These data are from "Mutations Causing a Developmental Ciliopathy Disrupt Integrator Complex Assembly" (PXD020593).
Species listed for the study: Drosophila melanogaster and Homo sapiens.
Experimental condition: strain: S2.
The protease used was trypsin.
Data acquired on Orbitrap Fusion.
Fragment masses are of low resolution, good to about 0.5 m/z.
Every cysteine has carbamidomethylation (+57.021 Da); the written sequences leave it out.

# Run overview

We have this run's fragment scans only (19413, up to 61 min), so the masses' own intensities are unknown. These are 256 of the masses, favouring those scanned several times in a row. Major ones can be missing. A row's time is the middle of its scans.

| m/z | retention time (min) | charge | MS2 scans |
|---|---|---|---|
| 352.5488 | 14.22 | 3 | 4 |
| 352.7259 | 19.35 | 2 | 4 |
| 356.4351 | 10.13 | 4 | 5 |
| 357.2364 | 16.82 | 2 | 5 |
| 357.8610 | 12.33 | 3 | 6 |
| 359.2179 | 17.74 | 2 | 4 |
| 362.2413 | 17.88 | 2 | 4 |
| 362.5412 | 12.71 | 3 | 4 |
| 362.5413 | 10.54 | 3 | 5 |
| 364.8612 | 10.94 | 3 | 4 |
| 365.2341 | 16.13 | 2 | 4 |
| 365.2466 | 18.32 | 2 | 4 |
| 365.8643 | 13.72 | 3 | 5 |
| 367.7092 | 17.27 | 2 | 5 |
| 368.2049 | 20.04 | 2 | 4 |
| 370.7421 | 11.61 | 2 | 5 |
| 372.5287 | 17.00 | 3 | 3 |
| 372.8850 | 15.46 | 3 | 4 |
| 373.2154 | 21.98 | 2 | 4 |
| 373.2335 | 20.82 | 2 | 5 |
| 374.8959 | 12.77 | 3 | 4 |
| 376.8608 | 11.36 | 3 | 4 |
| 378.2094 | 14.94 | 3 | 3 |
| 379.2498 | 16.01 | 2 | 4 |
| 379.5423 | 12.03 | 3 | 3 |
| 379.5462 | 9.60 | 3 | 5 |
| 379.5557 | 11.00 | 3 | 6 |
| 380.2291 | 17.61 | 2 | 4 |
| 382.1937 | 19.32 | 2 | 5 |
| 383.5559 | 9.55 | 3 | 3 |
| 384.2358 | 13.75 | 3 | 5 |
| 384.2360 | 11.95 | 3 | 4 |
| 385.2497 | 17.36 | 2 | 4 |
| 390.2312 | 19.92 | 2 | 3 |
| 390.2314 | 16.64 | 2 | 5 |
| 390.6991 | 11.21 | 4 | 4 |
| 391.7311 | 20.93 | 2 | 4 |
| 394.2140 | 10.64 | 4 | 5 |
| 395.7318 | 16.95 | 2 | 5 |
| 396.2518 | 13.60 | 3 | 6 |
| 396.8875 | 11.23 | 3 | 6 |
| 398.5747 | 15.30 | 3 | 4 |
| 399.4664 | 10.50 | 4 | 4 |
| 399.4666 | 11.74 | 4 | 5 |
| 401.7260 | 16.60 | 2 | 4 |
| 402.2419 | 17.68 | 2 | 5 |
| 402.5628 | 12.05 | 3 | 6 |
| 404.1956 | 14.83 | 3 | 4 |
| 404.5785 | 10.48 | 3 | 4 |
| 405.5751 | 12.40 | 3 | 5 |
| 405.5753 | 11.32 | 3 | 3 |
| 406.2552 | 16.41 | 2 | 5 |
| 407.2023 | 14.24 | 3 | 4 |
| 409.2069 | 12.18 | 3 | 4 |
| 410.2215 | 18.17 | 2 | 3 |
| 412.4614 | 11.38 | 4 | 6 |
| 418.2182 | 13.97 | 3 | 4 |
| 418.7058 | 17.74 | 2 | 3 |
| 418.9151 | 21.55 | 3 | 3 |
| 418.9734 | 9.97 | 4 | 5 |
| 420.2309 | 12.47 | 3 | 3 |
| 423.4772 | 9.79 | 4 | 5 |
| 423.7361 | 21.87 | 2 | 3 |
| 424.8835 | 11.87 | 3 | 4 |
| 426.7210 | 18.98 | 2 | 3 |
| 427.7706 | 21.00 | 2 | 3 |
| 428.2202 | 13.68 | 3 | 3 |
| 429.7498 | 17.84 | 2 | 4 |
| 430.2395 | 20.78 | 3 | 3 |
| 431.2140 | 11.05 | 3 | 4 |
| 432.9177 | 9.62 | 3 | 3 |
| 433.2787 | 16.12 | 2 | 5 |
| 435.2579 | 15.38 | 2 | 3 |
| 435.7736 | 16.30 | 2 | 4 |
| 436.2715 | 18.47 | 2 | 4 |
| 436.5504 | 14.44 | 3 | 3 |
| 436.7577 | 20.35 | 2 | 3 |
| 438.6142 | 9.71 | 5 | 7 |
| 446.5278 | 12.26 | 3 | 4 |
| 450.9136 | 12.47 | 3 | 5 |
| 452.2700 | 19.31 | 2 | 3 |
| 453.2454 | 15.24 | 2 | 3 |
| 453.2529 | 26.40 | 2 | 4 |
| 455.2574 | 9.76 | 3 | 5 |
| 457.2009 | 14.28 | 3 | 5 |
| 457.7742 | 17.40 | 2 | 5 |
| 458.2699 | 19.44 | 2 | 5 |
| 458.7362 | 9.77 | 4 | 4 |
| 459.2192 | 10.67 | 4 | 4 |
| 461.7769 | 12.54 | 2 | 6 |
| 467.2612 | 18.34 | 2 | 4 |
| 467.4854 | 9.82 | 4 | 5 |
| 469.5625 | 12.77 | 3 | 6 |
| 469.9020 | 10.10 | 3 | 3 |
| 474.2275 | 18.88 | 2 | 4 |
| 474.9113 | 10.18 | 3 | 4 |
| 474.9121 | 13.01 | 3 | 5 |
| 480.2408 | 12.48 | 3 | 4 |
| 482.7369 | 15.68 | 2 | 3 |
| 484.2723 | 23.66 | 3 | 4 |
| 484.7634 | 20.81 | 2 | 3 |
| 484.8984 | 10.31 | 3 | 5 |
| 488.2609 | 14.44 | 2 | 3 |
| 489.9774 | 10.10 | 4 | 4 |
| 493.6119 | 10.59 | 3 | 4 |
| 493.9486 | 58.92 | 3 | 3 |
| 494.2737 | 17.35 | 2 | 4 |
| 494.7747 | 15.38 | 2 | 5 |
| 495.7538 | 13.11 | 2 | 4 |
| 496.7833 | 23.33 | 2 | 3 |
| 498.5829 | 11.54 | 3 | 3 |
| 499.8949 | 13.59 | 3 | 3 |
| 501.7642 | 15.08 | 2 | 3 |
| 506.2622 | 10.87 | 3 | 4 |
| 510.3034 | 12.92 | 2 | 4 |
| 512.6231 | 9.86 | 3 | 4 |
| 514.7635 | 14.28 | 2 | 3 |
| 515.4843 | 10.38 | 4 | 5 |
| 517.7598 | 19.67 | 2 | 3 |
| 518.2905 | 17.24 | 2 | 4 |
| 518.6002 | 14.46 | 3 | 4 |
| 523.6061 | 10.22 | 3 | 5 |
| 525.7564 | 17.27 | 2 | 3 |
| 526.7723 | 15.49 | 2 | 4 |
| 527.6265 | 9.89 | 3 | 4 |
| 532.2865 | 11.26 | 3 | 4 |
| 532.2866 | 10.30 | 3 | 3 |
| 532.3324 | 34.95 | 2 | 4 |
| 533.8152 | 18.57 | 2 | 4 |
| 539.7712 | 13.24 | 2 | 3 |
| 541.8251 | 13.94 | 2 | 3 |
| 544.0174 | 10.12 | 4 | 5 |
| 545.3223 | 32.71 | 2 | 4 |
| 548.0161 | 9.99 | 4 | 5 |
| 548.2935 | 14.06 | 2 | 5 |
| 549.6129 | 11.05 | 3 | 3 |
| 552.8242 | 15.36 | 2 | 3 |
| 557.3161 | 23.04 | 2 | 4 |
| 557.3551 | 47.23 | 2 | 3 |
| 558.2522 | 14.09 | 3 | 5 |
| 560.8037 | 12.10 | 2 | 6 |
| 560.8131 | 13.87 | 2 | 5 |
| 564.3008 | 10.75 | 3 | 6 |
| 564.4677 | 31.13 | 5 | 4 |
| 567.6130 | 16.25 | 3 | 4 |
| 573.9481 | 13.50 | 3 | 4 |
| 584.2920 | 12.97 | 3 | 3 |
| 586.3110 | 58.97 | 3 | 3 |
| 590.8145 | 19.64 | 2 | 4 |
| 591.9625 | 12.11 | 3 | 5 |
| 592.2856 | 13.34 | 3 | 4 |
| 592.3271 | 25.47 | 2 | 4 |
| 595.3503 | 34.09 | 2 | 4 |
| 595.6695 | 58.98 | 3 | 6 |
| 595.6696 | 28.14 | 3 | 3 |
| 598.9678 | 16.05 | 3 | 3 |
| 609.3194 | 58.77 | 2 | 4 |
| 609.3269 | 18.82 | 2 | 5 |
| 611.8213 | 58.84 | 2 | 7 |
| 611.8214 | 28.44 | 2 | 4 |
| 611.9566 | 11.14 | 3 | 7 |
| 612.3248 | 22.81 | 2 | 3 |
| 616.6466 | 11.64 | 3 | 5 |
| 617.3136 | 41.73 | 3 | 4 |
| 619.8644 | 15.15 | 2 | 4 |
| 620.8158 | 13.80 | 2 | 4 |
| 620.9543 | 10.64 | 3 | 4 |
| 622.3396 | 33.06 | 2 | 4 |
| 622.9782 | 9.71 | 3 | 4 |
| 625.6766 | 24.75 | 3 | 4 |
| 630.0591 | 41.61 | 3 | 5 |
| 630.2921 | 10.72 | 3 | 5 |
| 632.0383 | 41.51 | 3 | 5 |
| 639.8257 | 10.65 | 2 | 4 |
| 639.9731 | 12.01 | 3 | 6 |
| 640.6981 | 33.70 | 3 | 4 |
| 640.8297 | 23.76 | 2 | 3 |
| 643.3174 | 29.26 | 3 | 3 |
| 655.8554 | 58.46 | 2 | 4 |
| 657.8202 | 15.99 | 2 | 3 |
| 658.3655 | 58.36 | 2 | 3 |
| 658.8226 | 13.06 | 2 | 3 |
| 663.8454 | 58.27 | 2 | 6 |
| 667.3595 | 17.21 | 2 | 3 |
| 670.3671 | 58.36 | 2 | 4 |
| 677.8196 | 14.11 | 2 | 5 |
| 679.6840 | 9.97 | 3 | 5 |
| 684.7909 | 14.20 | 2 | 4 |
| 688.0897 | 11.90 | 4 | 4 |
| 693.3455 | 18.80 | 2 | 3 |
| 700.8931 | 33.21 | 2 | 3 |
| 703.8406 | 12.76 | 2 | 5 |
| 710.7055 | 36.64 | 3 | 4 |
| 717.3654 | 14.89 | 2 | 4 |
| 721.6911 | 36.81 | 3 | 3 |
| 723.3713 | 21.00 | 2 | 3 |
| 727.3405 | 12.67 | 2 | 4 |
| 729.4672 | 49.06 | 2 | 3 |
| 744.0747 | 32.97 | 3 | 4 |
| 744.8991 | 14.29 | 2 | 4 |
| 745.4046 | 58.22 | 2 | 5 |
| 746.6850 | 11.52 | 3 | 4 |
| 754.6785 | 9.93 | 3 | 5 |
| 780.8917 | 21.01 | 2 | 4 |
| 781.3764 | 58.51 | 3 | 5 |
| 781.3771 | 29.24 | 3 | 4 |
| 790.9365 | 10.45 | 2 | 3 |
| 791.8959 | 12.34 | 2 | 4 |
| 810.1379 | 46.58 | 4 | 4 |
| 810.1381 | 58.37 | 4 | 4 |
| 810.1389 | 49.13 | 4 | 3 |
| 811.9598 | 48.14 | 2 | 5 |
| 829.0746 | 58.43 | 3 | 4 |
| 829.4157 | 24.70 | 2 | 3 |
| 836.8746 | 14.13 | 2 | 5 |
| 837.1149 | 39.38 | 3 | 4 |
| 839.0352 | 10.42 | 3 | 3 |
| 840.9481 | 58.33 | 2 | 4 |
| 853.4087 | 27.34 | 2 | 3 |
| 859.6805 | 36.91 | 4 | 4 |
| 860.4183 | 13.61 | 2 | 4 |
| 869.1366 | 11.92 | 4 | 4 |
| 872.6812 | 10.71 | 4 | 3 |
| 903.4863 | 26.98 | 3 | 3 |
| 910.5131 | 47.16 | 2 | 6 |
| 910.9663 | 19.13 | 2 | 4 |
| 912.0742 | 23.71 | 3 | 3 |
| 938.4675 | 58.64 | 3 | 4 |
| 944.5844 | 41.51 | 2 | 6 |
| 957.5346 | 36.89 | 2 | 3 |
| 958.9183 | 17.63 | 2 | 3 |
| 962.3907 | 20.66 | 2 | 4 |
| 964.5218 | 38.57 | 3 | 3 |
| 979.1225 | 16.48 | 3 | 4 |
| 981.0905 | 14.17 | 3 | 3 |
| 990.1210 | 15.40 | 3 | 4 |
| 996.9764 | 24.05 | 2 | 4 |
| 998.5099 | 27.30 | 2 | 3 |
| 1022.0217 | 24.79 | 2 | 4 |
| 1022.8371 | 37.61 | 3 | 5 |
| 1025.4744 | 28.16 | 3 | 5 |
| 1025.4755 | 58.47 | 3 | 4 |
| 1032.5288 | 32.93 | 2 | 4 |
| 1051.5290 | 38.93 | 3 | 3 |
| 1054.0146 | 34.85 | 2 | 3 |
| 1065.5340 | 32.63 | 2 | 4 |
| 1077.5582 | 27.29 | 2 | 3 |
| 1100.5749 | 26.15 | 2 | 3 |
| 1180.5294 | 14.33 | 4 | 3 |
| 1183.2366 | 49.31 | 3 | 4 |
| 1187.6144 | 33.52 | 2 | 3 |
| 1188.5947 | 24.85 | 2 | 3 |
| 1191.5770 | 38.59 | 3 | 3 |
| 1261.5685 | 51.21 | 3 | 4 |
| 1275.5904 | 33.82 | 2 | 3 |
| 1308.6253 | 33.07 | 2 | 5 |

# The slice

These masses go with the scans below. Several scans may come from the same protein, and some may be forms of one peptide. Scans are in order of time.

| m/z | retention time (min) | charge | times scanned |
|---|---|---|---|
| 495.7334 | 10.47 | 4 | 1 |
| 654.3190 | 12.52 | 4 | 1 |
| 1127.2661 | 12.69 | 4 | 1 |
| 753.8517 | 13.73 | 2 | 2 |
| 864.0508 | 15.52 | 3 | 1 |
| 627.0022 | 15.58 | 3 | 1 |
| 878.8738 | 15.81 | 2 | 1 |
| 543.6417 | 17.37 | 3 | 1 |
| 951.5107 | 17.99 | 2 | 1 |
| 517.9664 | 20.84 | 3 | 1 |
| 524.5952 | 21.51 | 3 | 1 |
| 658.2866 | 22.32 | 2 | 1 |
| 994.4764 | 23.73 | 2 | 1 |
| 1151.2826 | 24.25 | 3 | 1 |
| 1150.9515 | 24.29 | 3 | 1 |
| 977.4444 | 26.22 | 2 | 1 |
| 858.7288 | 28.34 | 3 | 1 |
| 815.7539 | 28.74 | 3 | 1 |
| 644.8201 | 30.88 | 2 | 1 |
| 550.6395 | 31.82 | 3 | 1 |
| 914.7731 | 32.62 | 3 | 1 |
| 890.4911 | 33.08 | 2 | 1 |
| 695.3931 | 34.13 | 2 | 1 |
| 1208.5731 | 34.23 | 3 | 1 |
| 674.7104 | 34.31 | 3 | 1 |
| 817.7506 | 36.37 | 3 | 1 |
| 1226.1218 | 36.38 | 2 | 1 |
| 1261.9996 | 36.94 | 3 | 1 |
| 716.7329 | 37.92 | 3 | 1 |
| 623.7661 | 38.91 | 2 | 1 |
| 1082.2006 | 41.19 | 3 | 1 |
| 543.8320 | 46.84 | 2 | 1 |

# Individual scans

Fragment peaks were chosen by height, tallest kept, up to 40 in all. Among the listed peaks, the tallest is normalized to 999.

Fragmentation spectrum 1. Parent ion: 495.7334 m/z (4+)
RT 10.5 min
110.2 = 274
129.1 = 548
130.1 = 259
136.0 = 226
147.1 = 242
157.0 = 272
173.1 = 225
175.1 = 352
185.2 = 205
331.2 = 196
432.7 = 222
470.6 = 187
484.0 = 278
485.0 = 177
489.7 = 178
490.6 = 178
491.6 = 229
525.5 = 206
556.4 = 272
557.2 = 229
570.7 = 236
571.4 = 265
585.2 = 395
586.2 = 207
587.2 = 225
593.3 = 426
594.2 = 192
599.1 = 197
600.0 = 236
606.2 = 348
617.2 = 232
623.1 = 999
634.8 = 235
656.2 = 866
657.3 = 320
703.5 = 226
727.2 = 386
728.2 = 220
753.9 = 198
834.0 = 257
Peaks accounted for:
623.1: y16+++
656.2: y6
585.2: y5
727.2: y7
175.1: y1
657.3: y6 iso1
484.0: y4
157.0: a2 or y1-H2O
556.4: y14+++
834.0: y14++
634.8: y11++
703.5: y12++
432.7: y8++
728.2: y7 iso1
185.2: b2
753.9: y13++
Match: IAECTHFEQHAATATHR
Reliability: very high, 99%
Close rivals: none in contention

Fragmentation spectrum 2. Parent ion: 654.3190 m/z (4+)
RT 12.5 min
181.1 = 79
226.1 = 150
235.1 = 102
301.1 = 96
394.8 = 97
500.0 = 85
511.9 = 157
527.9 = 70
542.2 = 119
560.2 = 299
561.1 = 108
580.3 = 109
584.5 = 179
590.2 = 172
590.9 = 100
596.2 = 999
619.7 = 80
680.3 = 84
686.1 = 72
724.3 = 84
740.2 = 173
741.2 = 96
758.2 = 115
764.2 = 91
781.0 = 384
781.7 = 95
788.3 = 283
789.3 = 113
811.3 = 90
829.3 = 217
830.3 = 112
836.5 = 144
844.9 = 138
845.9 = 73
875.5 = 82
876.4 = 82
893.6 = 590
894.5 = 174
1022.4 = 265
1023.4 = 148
Peaks accounted for:
596.2: y16+++
893.6: y16++
781.0: y14++
560.2: b5
788.3: y7
1022.4: y9
829.3: b8
740.2: b7-H2O
511.9: y9++
1023.4: y9 iso1
836.5: b16-H2O++ or y15-NH3++
844.9: y15++
542.2: b5-H2O
758.2: b7
789.3: y7 iso1
830.3: b8 iso1
580.3: y10++
561.1: b5 iso1
394.8: y7++
301.1: b2
741.2: b7-H2O iso1
781.7: b22+++
811.3: b8-H2O
680.3: y12++
724.3: y13++
527.9: b10++
Match: HYSTAPTAPQNSSIHPHPYAANPR
Reliability: very high, 99%
Close rivals: none in contention

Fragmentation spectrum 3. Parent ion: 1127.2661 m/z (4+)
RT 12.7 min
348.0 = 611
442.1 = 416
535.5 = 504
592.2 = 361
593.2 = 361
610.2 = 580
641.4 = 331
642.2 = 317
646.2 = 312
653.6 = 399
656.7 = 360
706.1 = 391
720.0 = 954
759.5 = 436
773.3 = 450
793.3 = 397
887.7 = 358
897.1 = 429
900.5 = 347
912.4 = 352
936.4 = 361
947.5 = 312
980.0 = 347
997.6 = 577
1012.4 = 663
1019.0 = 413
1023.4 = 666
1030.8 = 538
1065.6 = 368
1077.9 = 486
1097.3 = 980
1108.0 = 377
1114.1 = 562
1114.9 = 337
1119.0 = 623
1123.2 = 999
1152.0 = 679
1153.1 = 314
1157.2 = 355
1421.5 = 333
Peaks accounted for:
720.0: b12++
1023.4: y24+++
1119.0: b27+++
348.0: y3
610.2: y5
535.5: b9++
773.3: y6
442.1: b4
936.4: y7
1421.5: b23++
Match: SPQEPQHHQLQQQQQQQQQHNQQQQQQNTYYDFNSK with an M+1 precursor
Reliability: moderate, 80%
Close rivals: none in contention

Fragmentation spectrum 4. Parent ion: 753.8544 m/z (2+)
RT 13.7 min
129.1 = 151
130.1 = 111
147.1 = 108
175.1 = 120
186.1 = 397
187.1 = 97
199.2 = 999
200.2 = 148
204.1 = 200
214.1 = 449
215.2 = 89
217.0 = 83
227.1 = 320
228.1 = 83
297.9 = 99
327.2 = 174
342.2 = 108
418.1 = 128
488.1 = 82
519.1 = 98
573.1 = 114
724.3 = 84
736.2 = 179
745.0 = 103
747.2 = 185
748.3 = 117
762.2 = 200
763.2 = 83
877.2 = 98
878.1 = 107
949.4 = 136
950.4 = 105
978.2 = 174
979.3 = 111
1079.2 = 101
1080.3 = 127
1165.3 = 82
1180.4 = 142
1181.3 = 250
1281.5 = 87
Peaks accounted for:
214.1: b2
186.1: a2
762.2: y7
978.2: y9
327.2: b3
1180.4: y11
418.1: y3
175.1: y1
979.3: y9 iso1
745.0: prec-H2O++
877.2: y8
519.1: y4
763.2: y7 iso1
Match: NVITTTN(deam)GADTENR
Reliability: high, 95%
Close rivals: none in contention

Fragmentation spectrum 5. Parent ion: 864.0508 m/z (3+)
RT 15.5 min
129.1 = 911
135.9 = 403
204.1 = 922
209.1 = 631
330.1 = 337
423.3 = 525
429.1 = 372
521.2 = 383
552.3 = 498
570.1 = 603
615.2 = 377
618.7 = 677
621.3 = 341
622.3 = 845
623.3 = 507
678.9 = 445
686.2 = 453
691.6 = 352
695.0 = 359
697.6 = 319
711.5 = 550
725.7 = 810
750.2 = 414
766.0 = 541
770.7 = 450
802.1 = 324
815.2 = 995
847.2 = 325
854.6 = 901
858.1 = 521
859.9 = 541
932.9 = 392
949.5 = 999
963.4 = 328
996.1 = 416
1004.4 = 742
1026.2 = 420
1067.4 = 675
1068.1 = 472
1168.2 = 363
Peaks accounted for: none
Match: no confident match

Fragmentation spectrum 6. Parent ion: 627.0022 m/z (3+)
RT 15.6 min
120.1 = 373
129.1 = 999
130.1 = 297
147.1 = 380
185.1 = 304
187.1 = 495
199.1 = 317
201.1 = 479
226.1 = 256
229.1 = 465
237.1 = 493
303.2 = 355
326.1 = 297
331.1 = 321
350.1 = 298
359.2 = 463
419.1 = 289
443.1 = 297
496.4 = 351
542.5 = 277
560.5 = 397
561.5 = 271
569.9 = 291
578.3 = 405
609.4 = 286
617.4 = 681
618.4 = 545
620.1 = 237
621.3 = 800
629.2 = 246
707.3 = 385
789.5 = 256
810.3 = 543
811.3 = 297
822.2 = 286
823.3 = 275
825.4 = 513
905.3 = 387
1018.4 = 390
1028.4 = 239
Peaks accounted for:
129.1: y1-H2O
621.3: prec-H2O+++
825.4: y14++
147.1: y1
303.2: y3
569.9: b9++
Match: ETEELRHDKIPLDVGK
Reliability: high, 90%
Close rivals: none in contention

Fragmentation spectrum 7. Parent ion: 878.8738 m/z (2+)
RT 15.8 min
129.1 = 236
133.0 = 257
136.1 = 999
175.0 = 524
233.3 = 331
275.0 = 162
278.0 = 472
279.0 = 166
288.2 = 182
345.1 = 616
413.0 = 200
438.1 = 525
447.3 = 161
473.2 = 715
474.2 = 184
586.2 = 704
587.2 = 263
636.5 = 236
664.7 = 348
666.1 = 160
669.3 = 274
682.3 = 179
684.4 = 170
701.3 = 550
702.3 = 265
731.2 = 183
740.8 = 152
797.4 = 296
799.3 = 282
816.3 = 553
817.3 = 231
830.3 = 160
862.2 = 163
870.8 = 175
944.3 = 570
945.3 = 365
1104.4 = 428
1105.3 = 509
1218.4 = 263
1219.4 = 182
Peaks accounted for:
473.2: y4
586.2: y5
345.1: y3
944.3: y8
816.3: y7
701.3: y6
438.1: b3
175.0: y1
278.0: b2
1104.4: y9
945.3: y8 iso1
797.4: y13++
799.3: y7-NH3
702.3: y6 iso1
587.2: y5 iso1
1218.4: y10
817.3: y7 iso1
474.2: y4 iso1
731.2: y12-H2O++
288.2: y2
1219.4: y10 iso1
870.8: prec-NH3++
684.4: y6-NH3
Match: YNCTNCQDDIQGIR
Reliability: very high, 99%
Close rivals: none in contention

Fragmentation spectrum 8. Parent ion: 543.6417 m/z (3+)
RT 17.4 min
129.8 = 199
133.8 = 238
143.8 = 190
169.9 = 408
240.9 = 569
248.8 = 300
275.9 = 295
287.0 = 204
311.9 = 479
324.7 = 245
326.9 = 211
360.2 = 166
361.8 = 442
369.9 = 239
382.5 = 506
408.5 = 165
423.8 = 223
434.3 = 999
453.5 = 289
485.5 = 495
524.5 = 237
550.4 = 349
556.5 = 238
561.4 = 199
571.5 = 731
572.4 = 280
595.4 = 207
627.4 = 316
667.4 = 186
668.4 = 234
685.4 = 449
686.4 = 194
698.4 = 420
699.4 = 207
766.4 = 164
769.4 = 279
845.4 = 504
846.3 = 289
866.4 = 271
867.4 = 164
Peaks accounted for:
382.5: b10++
485.5: y5
698.4: y8
627.4: y7
453.5: b6
769.4: y9
556.5: y6
524.5: b7
699.4: y8 iso1
595.4: b8
Match: AAAPAAAAPAPAAAAPAVAK
Reliability: high, 90%
Close rivals: none in contention

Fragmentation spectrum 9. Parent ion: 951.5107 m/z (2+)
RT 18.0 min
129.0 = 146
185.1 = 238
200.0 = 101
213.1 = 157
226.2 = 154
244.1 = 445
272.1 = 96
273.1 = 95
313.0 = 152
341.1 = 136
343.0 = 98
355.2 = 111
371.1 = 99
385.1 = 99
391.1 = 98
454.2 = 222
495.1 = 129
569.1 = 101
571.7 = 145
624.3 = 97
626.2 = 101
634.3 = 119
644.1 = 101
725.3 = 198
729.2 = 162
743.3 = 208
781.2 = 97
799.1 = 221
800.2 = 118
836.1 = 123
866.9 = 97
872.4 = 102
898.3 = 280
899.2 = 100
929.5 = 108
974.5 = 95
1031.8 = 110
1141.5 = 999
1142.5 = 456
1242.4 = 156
Peaks accounted for:
1141.5: y12
1142.5: y12 iso1
244.1: y2
185.1: a2
454.2: b5-H2O
743.3: b8-H2O
213.1: b2
129.0: y1-H2O
571.7: y12++
929.5: b10
872.4: y9
371.1: b4
272.1: a3
Match: IVSATSTTPATGNASTVVPK
Reliability: high, 90%
Close rivals: none in contention

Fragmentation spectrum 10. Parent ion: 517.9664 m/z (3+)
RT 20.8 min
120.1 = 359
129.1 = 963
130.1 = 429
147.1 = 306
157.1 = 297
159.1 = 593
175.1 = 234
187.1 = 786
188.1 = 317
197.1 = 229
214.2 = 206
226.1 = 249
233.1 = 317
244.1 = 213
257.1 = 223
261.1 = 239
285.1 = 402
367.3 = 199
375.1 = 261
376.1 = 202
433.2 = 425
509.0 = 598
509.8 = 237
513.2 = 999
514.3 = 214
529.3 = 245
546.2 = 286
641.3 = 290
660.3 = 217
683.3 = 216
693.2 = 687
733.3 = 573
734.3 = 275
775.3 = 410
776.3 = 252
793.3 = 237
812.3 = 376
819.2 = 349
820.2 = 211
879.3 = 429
Peaks accounted for:
513.2: y4
285.1: b6++
812.3: b8
157.1: y1-H2O
641.3: y5
175.1: y1
257.1: y4++
683.3: b7
514.3: y4 iso1
Match: KAAALLDEVQPQLR
Reliability: high, 90%
Close rivals: none in contention

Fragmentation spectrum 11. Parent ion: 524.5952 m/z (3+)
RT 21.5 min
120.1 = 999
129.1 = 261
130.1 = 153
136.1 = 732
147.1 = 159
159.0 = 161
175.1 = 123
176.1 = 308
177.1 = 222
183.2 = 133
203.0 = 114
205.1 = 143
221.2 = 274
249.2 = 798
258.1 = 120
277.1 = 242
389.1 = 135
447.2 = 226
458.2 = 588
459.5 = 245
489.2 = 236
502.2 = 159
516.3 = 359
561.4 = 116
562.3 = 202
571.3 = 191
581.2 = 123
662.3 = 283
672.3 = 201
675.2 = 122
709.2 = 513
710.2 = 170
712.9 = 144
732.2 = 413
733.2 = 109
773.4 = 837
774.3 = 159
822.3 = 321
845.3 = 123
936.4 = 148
Peaks accounted for:
120.1: imm F
249.2: b2
709.2: y6
822.3: y7
662.3: y12++
221.2: a2
129.1: y1-H2O
447.2: y4
562.3: y5
710.2: y6 iso1
147.1: y1
712.9: y13++
561.4: y10++
Match: FTSDADLIFDSGRK
Reliability: very high, 99%
Close rivals: none in contention

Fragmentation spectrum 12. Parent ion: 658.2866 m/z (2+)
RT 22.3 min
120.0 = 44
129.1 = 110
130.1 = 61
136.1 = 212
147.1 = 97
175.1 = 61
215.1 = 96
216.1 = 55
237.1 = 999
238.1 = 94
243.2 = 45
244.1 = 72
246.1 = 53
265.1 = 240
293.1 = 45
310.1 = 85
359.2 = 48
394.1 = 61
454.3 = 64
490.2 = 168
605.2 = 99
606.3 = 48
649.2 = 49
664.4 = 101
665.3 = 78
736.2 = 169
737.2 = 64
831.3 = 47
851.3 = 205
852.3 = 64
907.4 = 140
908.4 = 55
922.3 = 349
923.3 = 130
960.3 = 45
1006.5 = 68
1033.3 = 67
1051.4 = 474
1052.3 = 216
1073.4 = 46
Peaks accounted for:
237.1: a2
1051.4: y9
922.3: y8
265.1: b2
136.1: imm Y
851.3: y7
736.2: y6
490.2: y4
923.3: y8 iso1
605.2: y5
1033.3: y9-H2O
737.2: y6 iso1
852.3: y7 iso1
394.1: b3
175.1: y1
246.1: y2
649.2: prec-H2O++
359.2: y3
606.3: y5 iso1
Match: TYEADMDMLAR
Reliability: very high, 99%
Close rivals: none in contention

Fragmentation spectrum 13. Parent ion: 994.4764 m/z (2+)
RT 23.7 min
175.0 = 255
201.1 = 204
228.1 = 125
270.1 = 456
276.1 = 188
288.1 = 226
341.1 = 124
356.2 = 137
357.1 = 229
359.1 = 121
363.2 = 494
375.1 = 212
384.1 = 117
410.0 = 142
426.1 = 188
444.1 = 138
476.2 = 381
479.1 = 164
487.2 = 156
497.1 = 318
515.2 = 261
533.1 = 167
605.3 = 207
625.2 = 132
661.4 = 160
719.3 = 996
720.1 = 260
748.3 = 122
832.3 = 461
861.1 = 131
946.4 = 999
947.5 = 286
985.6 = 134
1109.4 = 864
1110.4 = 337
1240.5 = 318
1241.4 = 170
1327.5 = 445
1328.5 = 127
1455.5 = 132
Peaks accounted for:
946.4: y8
719.3: y6
1109.4: y9
363.2: y3
832.3: y7
270.1: b3-H2O
1327.5: y11
476.2: y4
1110.4: y9 iso1
1240.5: y10
947.5: y8 iso1
515.2: b6-H2O
720.1: y6 iso1
175.0: y1 or b2
357.1: b4-H2O
288.1: b3
375.1: b4
605.3: y5
276.1: y2
1241.4: y10 iso1
533.1: b6
444.1: b5-H2O
985.6: prec-H2O++
1455.5: y12
1328.5: y11 iso1
748.3: b8
Match: SSLSSAQSMYNINELSTR
Reliability: very high, 99%
Close rivals: none in contention

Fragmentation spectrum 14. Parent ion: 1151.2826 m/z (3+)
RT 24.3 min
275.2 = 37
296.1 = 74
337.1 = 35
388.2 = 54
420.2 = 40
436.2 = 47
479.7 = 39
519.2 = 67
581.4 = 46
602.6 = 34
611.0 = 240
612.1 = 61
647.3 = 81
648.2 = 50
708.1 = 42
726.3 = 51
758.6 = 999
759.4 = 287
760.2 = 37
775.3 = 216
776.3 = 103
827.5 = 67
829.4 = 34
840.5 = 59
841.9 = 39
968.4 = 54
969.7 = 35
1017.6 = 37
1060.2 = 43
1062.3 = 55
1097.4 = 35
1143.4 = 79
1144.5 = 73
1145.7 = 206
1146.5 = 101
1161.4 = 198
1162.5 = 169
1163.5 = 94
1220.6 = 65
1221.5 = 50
Peaks accounted for:
758.6: y15++
611.0: y12++
1145.7: y22++
1161.4: b12
1162.5: b12 iso1
1143.4: b12-H2O
827.5: y8
1220.6: y12
840.5: b17++
968.4: b19++
388.2: y3
1221.5: y12 iso1
436.2: b5
275.2: y2
Match: VPAPAPPSSQQTPPPQVQQPPTPPAQPTAAVLQK with an M+1 precursor
Reliability: high, 85%
Close rivals: none in contention

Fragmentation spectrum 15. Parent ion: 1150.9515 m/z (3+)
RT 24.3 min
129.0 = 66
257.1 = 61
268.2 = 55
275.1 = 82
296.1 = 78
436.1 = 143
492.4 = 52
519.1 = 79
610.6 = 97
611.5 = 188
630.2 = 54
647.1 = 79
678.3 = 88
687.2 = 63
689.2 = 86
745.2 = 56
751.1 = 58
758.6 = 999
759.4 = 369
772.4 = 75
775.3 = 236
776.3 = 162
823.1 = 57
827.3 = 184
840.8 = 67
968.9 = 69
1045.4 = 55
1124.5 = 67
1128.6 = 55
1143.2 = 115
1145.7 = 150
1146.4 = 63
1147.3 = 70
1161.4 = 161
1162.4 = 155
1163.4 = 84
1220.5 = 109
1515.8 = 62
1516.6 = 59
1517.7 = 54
Peaks accounted for:
758.6: y15++
827.3: y8
1161.4: b12
1145.7: y22++
436.1: b5
1220.5: y12
610.6: y12++
678.3: b14++
689.2: a8
275.1: y2
968.9: b19++
840.8: b17++
129.0: y1-H2O
1515.8: y15
257.1: y2-H2O
1516.6: y15 iso1
268.2: b3
630.2: b7
Match: VPAPAPPSSQQTPPPQVQQPPTPPAQPTAAVLQK
Reliability: low, 60%
Close rivals: none in contention

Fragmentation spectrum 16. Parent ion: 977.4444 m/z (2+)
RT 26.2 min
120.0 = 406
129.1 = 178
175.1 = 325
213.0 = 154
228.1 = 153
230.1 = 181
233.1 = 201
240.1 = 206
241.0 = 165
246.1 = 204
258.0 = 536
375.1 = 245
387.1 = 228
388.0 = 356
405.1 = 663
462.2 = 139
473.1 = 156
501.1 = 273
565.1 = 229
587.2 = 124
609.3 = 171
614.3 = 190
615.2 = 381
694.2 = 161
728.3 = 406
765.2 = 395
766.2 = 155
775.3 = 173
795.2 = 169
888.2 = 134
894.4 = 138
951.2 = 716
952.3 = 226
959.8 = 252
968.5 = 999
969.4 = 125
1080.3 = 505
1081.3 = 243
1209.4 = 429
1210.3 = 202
Peaks accounted for:
968.5: prec-H2O++
951.2: y8
405.1: b3
258.0: b2
1080.3: y9
1209.4: y10
120.0: imm F
728.3: b6-NH3
765.2: y6
615.2: b5-NH3
388.0: b3-NH3
175.1: y1
501.1: b4-NH3
1081.3: y9 iso1
565.1: y4
387.1: b3-H2O
952.3: y8 iso1
240.1: b2-H2O
1210.3: y10 iso1
614.3: b5-H2O
230.1: a2
775.3: y13++
694.2: y5
766.2: y6 iso1
894.4: y7
Match: QEFINLEEGEAEQFDR
Reliability: very high, 99%
Close rivals: none in contention

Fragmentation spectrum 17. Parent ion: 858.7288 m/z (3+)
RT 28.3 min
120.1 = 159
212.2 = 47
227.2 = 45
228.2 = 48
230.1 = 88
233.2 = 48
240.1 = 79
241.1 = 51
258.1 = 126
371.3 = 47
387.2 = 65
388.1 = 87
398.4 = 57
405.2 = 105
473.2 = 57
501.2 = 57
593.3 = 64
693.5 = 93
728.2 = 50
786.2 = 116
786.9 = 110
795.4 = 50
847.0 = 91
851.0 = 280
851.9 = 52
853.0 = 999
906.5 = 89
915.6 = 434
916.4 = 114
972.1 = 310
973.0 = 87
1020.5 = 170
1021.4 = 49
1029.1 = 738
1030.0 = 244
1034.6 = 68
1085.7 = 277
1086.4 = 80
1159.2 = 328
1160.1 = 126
Compared with scan 16, the neutral mass is about 620.29 Da heavier. Recurring here: that scan's b2 and b3. Moved by the same mass, divided by the ion's charge: scan 16's y1 to 795.4 (y6 here), y13++ to 1085.7 (y18++ here).
Peaks accounted for:
853.0: prec-H2O+++
1029.1: y17++
915.6: y15++
1159.2: y19++
972.1: y16++
851.0: y14++
1085.7: y18++
120.1: imm F
258.1: b2
786.2: y13++
405.2: b3
693.5: y11++
906.5: y15-H2O++
230.1: a2
388.1: b3-NH3
240.1: b2-H2O
387.2: b3-H2O
593.3: y9++
398.4: y6++
501.2: b4-NH3
728.2: b6-NH3
795.4: y6
Match: QEFINLEEGEAEQFDREFTSR
Reliability: very high, 99%
Close rivals: none in contention

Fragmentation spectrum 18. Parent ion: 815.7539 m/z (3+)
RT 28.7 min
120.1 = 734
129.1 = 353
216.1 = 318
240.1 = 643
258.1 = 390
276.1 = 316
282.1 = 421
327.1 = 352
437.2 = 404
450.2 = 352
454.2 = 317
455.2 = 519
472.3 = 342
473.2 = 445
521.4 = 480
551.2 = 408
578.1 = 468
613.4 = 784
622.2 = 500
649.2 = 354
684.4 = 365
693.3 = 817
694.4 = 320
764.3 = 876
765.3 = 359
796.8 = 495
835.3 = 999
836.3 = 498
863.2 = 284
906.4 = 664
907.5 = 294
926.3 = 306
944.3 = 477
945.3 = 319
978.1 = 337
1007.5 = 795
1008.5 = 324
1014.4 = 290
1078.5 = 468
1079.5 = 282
Peaks accounted for:
835.3: y9
764.3: y8
693.3: y7
1007.5: y11
906.4: y10
622.2: y6
836.3: y9 iso1
796.8: b17-H2O++
944.3: b9
1078.5: y12
473.2: b4
551.2: y5
258.1: b2
684.4: b14++
765.3: y8 iso1
649.2: b13++
450.2: y4
1008.5: y11 iso1
694.4: y7 iso1
945.3: b9 iso1
926.3: b9-H2O
907.5: y10 iso1
1079.5: y12 iso1
Match: EQSQPSSSLPIAAAATAAAAATTTTK
Reliability: high, 90%
Close rivals: none in contention

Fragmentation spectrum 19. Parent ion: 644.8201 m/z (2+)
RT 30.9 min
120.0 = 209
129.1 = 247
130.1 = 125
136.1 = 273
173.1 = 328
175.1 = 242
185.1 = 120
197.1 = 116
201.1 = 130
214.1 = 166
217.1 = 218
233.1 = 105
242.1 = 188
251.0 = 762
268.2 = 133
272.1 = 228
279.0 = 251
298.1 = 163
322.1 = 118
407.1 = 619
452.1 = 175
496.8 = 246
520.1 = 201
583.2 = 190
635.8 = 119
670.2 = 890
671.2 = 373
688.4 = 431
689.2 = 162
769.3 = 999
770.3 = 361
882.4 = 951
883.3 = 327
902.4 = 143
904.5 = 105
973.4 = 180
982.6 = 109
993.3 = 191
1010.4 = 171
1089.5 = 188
Peaks accounted for:
769.3: y6
882.4: y7
670.2: y5
251.0: a2
407.1: b3
671.2: y5 iso1
770.3: y6 iso1
883.3: y7 iso1
136.1: imm Y
279.0: b2
496.8: y8-H2O++
175.1: y1
120.0: imm F
520.1: b4
993.3: y8-NH3
583.2: y4
452.1: y3-NH3
1010.4: y8
635.8: prec-H2O++
322.1: y2
Match: DYQLVSNFFR
Reliability: very high, 99%
Close rivals: none in contention

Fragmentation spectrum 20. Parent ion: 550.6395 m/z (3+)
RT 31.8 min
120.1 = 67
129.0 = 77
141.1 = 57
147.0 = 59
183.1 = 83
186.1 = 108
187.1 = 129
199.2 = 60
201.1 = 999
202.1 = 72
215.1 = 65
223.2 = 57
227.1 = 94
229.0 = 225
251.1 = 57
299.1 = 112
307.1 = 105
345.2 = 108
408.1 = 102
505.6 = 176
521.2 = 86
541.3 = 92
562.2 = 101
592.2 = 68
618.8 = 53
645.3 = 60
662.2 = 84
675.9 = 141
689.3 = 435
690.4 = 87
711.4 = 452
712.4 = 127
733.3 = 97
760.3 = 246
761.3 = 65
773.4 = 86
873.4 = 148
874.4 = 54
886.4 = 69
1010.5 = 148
Peaks accounted for:
201.1: a2
711.4: y13++
689.3: y6
760.3: y7
229.0: b2
505.6: y9++
1010.5: y9
873.4: y8
675.9: y12++
345.2: y6++
307.1: y2
408.1: y3
562.2: y10++
690.4: y6 iso1
521.2: y4
129.0: y1-H2O
592.2: y5
761.3: y7 iso1
147.0: y1
874.4: y8 iso1
618.8: y11++
Match: DLANLLHLAPALTCK
Reliability: very high, 99%
Close rivals: none in contention

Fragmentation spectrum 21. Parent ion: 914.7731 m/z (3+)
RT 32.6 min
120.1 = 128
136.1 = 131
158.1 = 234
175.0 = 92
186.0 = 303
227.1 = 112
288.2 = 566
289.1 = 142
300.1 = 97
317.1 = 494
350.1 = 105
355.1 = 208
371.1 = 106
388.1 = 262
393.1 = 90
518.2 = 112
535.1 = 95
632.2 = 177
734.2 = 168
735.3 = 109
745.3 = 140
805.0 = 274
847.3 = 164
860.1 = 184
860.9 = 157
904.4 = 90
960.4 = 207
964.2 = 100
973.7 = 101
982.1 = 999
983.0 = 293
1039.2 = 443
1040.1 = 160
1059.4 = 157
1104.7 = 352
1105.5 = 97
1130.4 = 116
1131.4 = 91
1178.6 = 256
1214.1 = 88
Peaks accounted for:
982.1: y17++
288.2: y2
317.1: b3
1039.2: y18++
1104.7: y19++
186.0: b2
805.0: y14++
388.1: b4
158.1: a2 or y1-NH3
960.4: y8
734.2: y6
847.3: y7
1059.4: y9
120.1: imm F
1130.4: y10
518.2: y4
371.1: b4-NH3
300.1: b3-NH3
535.1: b5
175.0: y1
1131.4: y10 iso1
1214.1: y21++
Match: NAMAFMNPEQPLMHAVIISEDDIR
Reliability: very high, 99%
Close rivals: none in contention

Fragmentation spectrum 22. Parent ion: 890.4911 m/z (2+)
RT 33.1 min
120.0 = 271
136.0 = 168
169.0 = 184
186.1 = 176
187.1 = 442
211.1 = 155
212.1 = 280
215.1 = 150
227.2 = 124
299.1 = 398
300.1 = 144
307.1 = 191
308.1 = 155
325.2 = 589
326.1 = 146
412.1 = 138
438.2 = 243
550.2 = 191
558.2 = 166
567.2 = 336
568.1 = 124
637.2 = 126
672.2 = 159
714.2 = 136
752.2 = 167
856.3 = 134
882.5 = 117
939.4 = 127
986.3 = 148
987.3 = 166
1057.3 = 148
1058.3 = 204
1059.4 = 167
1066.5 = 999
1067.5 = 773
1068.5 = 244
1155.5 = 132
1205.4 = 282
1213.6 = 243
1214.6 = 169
Peaks accounted for:
1066.5: y11
1067.5: y11 iso1
325.2: b3
299.1: y3-H2O
567.2: b5
212.1: b2
120.0: imm F
438.2: b4
1213.6: y12
550.2: b5-NH3
307.1: b3-H2O
1214.6: y12 iso1
558.2: y6
672.2: y7
714.2: b6
856.3: y9
568.1: b5 iso1
Match: NPLLEFPLAINPSGAAR
Reliability: very high, 99%
Close rivals: none in contention

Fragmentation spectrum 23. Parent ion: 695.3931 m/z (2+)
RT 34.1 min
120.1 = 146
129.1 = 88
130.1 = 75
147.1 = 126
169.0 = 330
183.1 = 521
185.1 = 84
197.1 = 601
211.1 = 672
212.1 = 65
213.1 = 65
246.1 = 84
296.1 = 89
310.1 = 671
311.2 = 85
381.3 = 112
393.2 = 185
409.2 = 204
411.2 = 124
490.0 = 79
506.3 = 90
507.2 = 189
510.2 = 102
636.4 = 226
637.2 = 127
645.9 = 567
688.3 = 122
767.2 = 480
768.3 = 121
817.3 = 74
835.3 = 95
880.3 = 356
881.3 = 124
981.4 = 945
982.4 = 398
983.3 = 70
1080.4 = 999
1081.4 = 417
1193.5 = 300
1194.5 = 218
Peaks accounted for:
1080.4: y9
981.4: y8
310.1: b3
197.1: b2
645.9: y11++
767.2: y6
1081.4: y9 iso1
982.4: y8 iso1
880.3: y7
169.0: a2
1193.5: y10
636.4: y5
1194.5: y10 iso1
409.2: b4
507.2: y4
393.2: y3
120.1: imm F
147.1: y1
881.3: y7 iso1
768.3: y6 iso1
381.3: a4
510.2: b5
129.1: y1-H2O
246.1: y2
Match: VPIVTIMENFVK
Reliability: very high, 99%
Close rivals: none in contention

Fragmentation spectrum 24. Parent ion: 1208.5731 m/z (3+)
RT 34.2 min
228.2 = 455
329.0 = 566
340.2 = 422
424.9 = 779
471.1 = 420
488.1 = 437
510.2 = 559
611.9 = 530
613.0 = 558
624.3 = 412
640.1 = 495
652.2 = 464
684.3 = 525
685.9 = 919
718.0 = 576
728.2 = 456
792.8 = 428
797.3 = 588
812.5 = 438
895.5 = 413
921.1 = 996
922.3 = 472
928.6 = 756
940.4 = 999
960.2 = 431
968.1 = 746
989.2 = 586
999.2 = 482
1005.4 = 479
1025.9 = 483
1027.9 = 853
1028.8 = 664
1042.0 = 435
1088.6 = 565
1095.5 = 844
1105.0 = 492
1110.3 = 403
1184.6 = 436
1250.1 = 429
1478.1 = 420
Peaks accounted for: none
Match: none found

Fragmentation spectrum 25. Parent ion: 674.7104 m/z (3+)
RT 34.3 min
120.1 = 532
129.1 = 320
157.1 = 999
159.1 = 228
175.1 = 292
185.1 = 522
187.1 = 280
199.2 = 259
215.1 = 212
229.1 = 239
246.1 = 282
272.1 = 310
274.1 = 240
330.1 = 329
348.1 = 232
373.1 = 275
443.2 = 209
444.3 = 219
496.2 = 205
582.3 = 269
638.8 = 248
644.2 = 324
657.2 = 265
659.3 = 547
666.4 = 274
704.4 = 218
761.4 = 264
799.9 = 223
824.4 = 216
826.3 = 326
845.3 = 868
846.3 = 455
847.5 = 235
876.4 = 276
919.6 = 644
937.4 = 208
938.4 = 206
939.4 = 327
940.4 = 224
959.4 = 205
Peaks accounted for:
157.1: a2 or y1-H2O
919.6: y16++
185.1: b2
272.1: b3
175.1: y1
876.4: y15++
373.1: b4
582.3: y10++
761.4: y13++
638.8: y11++
704.4: y12++ or b13++
937.4: y8
Match: AISTEIMLLLNHAVNINR
Reliability: very high, 99%
Close rivals: none in contention

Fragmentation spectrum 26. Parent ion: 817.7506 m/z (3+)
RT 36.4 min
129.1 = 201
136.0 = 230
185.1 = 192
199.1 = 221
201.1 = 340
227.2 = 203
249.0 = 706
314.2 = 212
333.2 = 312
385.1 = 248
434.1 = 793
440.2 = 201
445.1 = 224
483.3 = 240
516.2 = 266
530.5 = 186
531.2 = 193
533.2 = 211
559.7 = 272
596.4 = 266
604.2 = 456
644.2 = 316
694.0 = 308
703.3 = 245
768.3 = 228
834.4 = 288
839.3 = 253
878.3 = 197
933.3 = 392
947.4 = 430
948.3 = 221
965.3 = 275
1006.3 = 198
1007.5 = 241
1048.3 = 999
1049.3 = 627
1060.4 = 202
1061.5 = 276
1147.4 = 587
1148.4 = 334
Peaks accounted for:
1048.3: y10
434.1: y4
1049.3: y10 iso1
1147.4: y11
604.2: y6
947.4: b9-H2O
933.3: y9
201.1: b2
1148.4: y11 iso1
644.2: b6
333.2: y3
1061.5: b10-NH3 or y20-NH3++
965.3: b9
516.2: y5-NH3
596.4: b11++
385.1: b4
703.3: y7
483.3: b9++
136.0: imm Y
948.3: b9-H2O iso1
314.2: b3
533.2: y5
1060.4: b10-H2O or b20++
129.1: y1-H2O
878.3: b8
Match: AELACVYASLILVDDDVAVTGEK
Reliability: very high, 99%
Close rivals: none in contention

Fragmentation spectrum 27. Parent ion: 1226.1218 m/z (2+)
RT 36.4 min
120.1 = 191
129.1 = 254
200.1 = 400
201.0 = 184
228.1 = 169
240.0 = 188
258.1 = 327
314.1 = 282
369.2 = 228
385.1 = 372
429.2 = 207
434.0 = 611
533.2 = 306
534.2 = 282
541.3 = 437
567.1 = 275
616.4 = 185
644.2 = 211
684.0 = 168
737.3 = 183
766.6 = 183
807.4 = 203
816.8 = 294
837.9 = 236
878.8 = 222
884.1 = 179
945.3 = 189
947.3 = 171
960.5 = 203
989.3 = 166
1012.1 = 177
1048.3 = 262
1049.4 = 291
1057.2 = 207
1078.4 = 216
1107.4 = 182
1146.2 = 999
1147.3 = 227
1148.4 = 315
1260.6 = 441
Same neutral mass as scan 26, at another charge and at about the same time. The peaks in common include that scan's b3, b4, b6, y4, y5 and y10.
Peaks accounted for:
434.0: y4
1260.6: y12
385.1: b4
533.2: y5
314.1: b3
1048.3: y10
129.1: y1-H2O
1078.4: b10
644.2: b6
807.4: b7
947.3: b9-H2O
Match: AELACVYASLILVDDDVAVTGEK
Reliability: very high, 99%
Close rivals: none in contention

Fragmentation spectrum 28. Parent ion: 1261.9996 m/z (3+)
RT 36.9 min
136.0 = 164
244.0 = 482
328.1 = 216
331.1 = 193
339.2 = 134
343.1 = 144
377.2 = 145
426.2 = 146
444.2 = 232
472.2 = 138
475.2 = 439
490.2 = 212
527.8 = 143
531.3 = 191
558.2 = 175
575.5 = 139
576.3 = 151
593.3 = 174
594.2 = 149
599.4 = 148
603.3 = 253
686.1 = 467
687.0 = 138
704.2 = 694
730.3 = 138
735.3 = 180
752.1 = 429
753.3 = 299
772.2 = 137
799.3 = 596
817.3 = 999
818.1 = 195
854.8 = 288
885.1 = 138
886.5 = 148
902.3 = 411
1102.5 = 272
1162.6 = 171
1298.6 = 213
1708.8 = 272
Peaks accounted for: none
Match: no reliable match

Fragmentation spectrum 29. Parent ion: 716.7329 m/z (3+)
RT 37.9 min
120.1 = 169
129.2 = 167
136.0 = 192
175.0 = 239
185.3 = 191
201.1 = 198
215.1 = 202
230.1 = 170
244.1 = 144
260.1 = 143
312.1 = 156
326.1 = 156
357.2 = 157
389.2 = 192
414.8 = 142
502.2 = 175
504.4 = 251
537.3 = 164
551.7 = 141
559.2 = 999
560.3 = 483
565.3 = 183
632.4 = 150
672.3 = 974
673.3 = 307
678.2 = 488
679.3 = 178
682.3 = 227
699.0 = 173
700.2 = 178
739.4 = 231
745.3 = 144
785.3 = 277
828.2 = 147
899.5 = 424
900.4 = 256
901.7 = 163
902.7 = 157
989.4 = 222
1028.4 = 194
Peaks accounted for:
559.2: y5
672.3: y6
678.2: b6
560.3: y5 iso1
899.5: y8
673.3: y6 iso1
785.3: y7
900.4: y8 iso1
504.4: b9++
175.0: y1
682.3: b12++
989.4: b9-H2O
1028.4: y9
389.2: y3
565.3: b5
679.3: b6 iso1
502.2: y4
551.7: b10-H2O++
Match: NVDHVLPMTLENLLGLTLR
Reliability: very high, 99%
Close rivals: none in contention

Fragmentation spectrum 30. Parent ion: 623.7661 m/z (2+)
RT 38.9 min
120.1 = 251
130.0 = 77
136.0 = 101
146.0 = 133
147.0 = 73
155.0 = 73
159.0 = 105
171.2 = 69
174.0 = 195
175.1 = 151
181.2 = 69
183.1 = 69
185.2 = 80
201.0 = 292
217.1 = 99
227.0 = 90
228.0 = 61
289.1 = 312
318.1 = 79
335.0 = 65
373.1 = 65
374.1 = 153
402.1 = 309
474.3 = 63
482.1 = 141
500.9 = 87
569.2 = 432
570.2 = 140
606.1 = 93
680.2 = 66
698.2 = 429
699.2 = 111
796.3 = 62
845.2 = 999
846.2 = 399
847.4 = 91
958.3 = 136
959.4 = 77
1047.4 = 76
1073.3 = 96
Peaks accounted for:
845.2: y6
569.2: y4
698.2: y5
846.2: y6 iso1
289.1: b2
402.1: b3
120.1: imm F
174.0: b1
374.1: a3
175.1: y1
482.1: y3
570.2: y4 iso1
958.3: y7
146.0: a1
699.2: y5 iso1
1073.3: y8
318.1: y2-NH3
959.4: y7 iso1
680.2: y5-H2O
335.0: y2
Match: (ac)-MDIFESFCR
Reliability: very high, 99%
Close rivals: none in contention

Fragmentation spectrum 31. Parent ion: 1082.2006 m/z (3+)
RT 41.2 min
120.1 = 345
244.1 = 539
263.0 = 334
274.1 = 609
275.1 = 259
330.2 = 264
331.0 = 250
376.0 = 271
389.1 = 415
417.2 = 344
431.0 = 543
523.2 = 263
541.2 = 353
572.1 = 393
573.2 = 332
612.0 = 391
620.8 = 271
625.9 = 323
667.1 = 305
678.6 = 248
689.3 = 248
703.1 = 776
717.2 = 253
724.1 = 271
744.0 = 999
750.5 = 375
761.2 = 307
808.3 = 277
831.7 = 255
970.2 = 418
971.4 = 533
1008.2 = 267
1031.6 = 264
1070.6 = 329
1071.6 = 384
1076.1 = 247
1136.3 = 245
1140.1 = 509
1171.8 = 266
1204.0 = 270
Peaks accounted for: none
Match: none found

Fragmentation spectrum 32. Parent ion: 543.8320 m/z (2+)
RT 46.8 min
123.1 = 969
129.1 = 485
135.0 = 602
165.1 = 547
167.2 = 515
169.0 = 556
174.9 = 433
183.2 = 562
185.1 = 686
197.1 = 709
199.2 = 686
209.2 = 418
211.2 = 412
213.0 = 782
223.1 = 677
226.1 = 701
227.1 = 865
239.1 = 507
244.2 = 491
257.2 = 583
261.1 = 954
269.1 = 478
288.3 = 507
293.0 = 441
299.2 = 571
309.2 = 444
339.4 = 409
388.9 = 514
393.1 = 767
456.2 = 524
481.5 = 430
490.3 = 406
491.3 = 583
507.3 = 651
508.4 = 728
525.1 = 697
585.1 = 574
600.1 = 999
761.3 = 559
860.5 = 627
Peaks accounted for: none
Match: unknown

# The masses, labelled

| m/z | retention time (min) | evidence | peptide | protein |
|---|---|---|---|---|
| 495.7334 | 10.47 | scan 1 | IAECTHFEQHAATATHR | Ada2b |
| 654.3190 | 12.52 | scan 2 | HYSTAPTAPQNSSIHPHPYAANPR | Mlf-RC |
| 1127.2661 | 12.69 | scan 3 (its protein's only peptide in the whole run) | SPQEPQHHQLQQQQQQQQQHNQQQQQQNTYYDFNSK with an M+1 precursor (uncertain) | Uncharacterized protein, isoform C (Q9VWA0), if the peptide is right (rests on one peptide) |
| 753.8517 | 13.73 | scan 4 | NVITTTN(deam)GADTENR | ken |
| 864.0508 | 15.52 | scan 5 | unlabelled | - |
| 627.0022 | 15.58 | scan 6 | ETEELRHDKIPLDVGK | mbf1 |
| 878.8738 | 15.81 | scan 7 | YNCTNCQDDIQGIR | Ada2b |
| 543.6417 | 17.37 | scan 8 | AAAPAAAAPAPAAAAPAVAK | RpL22 |
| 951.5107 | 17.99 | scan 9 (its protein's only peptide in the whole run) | IVSATSTTPATGNASTVVPK | BcDNA.LD23876 (Q9Y0Z1) (rests on one peptide) |
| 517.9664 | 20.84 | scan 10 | KAAALLDEVQPQLR | Slik |
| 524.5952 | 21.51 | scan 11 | FTSDADLIFDSGRK | Slik |
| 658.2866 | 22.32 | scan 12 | TYEADMDMLAR | Slik |
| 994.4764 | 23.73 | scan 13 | SSLSSAQSMYNINELSTR | Slik |
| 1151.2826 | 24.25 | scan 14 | VPAPAPPSSQQTPPPQVQQPPTPPAQPTAAVLQK with an M+1 precursor | Slik |
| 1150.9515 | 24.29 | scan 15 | VPAPAPPSSQQTPPPQVQQPPTPPAQPTAAVLQK (uncertain) | Slik, if the peptide is right |
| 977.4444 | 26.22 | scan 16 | QEFINLEEGEAEQFDR | Mlf-RC |
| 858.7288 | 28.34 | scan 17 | QEFINLEEGEAEQFDREFTSR | Mlf-RC |
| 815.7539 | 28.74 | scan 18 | EQSQPSSSLPIAAAATAAAAATTTTK | Slik |
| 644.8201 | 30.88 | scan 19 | DYQLVSNFFR | Ada2b |
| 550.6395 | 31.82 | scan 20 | DLANLLHLAPALTCK | trr |
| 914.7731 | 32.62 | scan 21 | NAMAFMNPEQPLMHAVIISEDDIR | MBD-like |
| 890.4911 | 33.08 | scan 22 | NPLLEFPLAINPSGAAR | trr |
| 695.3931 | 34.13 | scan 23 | VPIVTIMENFVK | msl-3 |
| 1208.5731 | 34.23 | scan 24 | unlabelled | - |
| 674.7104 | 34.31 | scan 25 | AISTEIMLLLNHAVNINR | Nup205 |
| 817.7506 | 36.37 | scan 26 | AELACVYASLILVDDDVAVTGEK | RpLP1 |
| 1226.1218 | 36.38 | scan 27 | AELACVYASLILVDDDVAVTGEK | RpLP1 |
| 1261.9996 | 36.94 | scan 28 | unlabelled | - |
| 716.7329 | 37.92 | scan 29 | NVDHVLPMTLENLLGLTLR | Grip84 |
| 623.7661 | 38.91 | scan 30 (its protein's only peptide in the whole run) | (ac)-MDIFESFCR | Dlip1 (rests on one peptide) |
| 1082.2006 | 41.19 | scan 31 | unlabelled | - |
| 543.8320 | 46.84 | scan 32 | unlabelled | - |

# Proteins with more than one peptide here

- Scans 1, 7 and 19: 3 peptides of Transcriptional adapter 2b (Ada2b, Q8I8V0). These scans cover residues 11-24, 231-240 and 304-320 of its 555 residues.
- Scans 2, 16 and 17: 3 peptides of AT03418p (Mlf-RC, D3DN03). These scans cover residues 177-197 and 257-280 of its 308 residues.
- Scans 10, 11, 12, 13, 14 and 18: 6 peptides of Sterile20-like kinase, isoform B (Slik, Q9W179). These scans cover residues 364-389, 416-449, 979-989 and 1537-1581 of its 1703 residues. Scan 15 may belong here too.
- Scans 20 and 22: 2 peptides of Histone-lysine N-methyltransferase trr (trr, Q8IRW8). These scans cover residues 1651-1665 and 2212-2228 of its 2431 residues.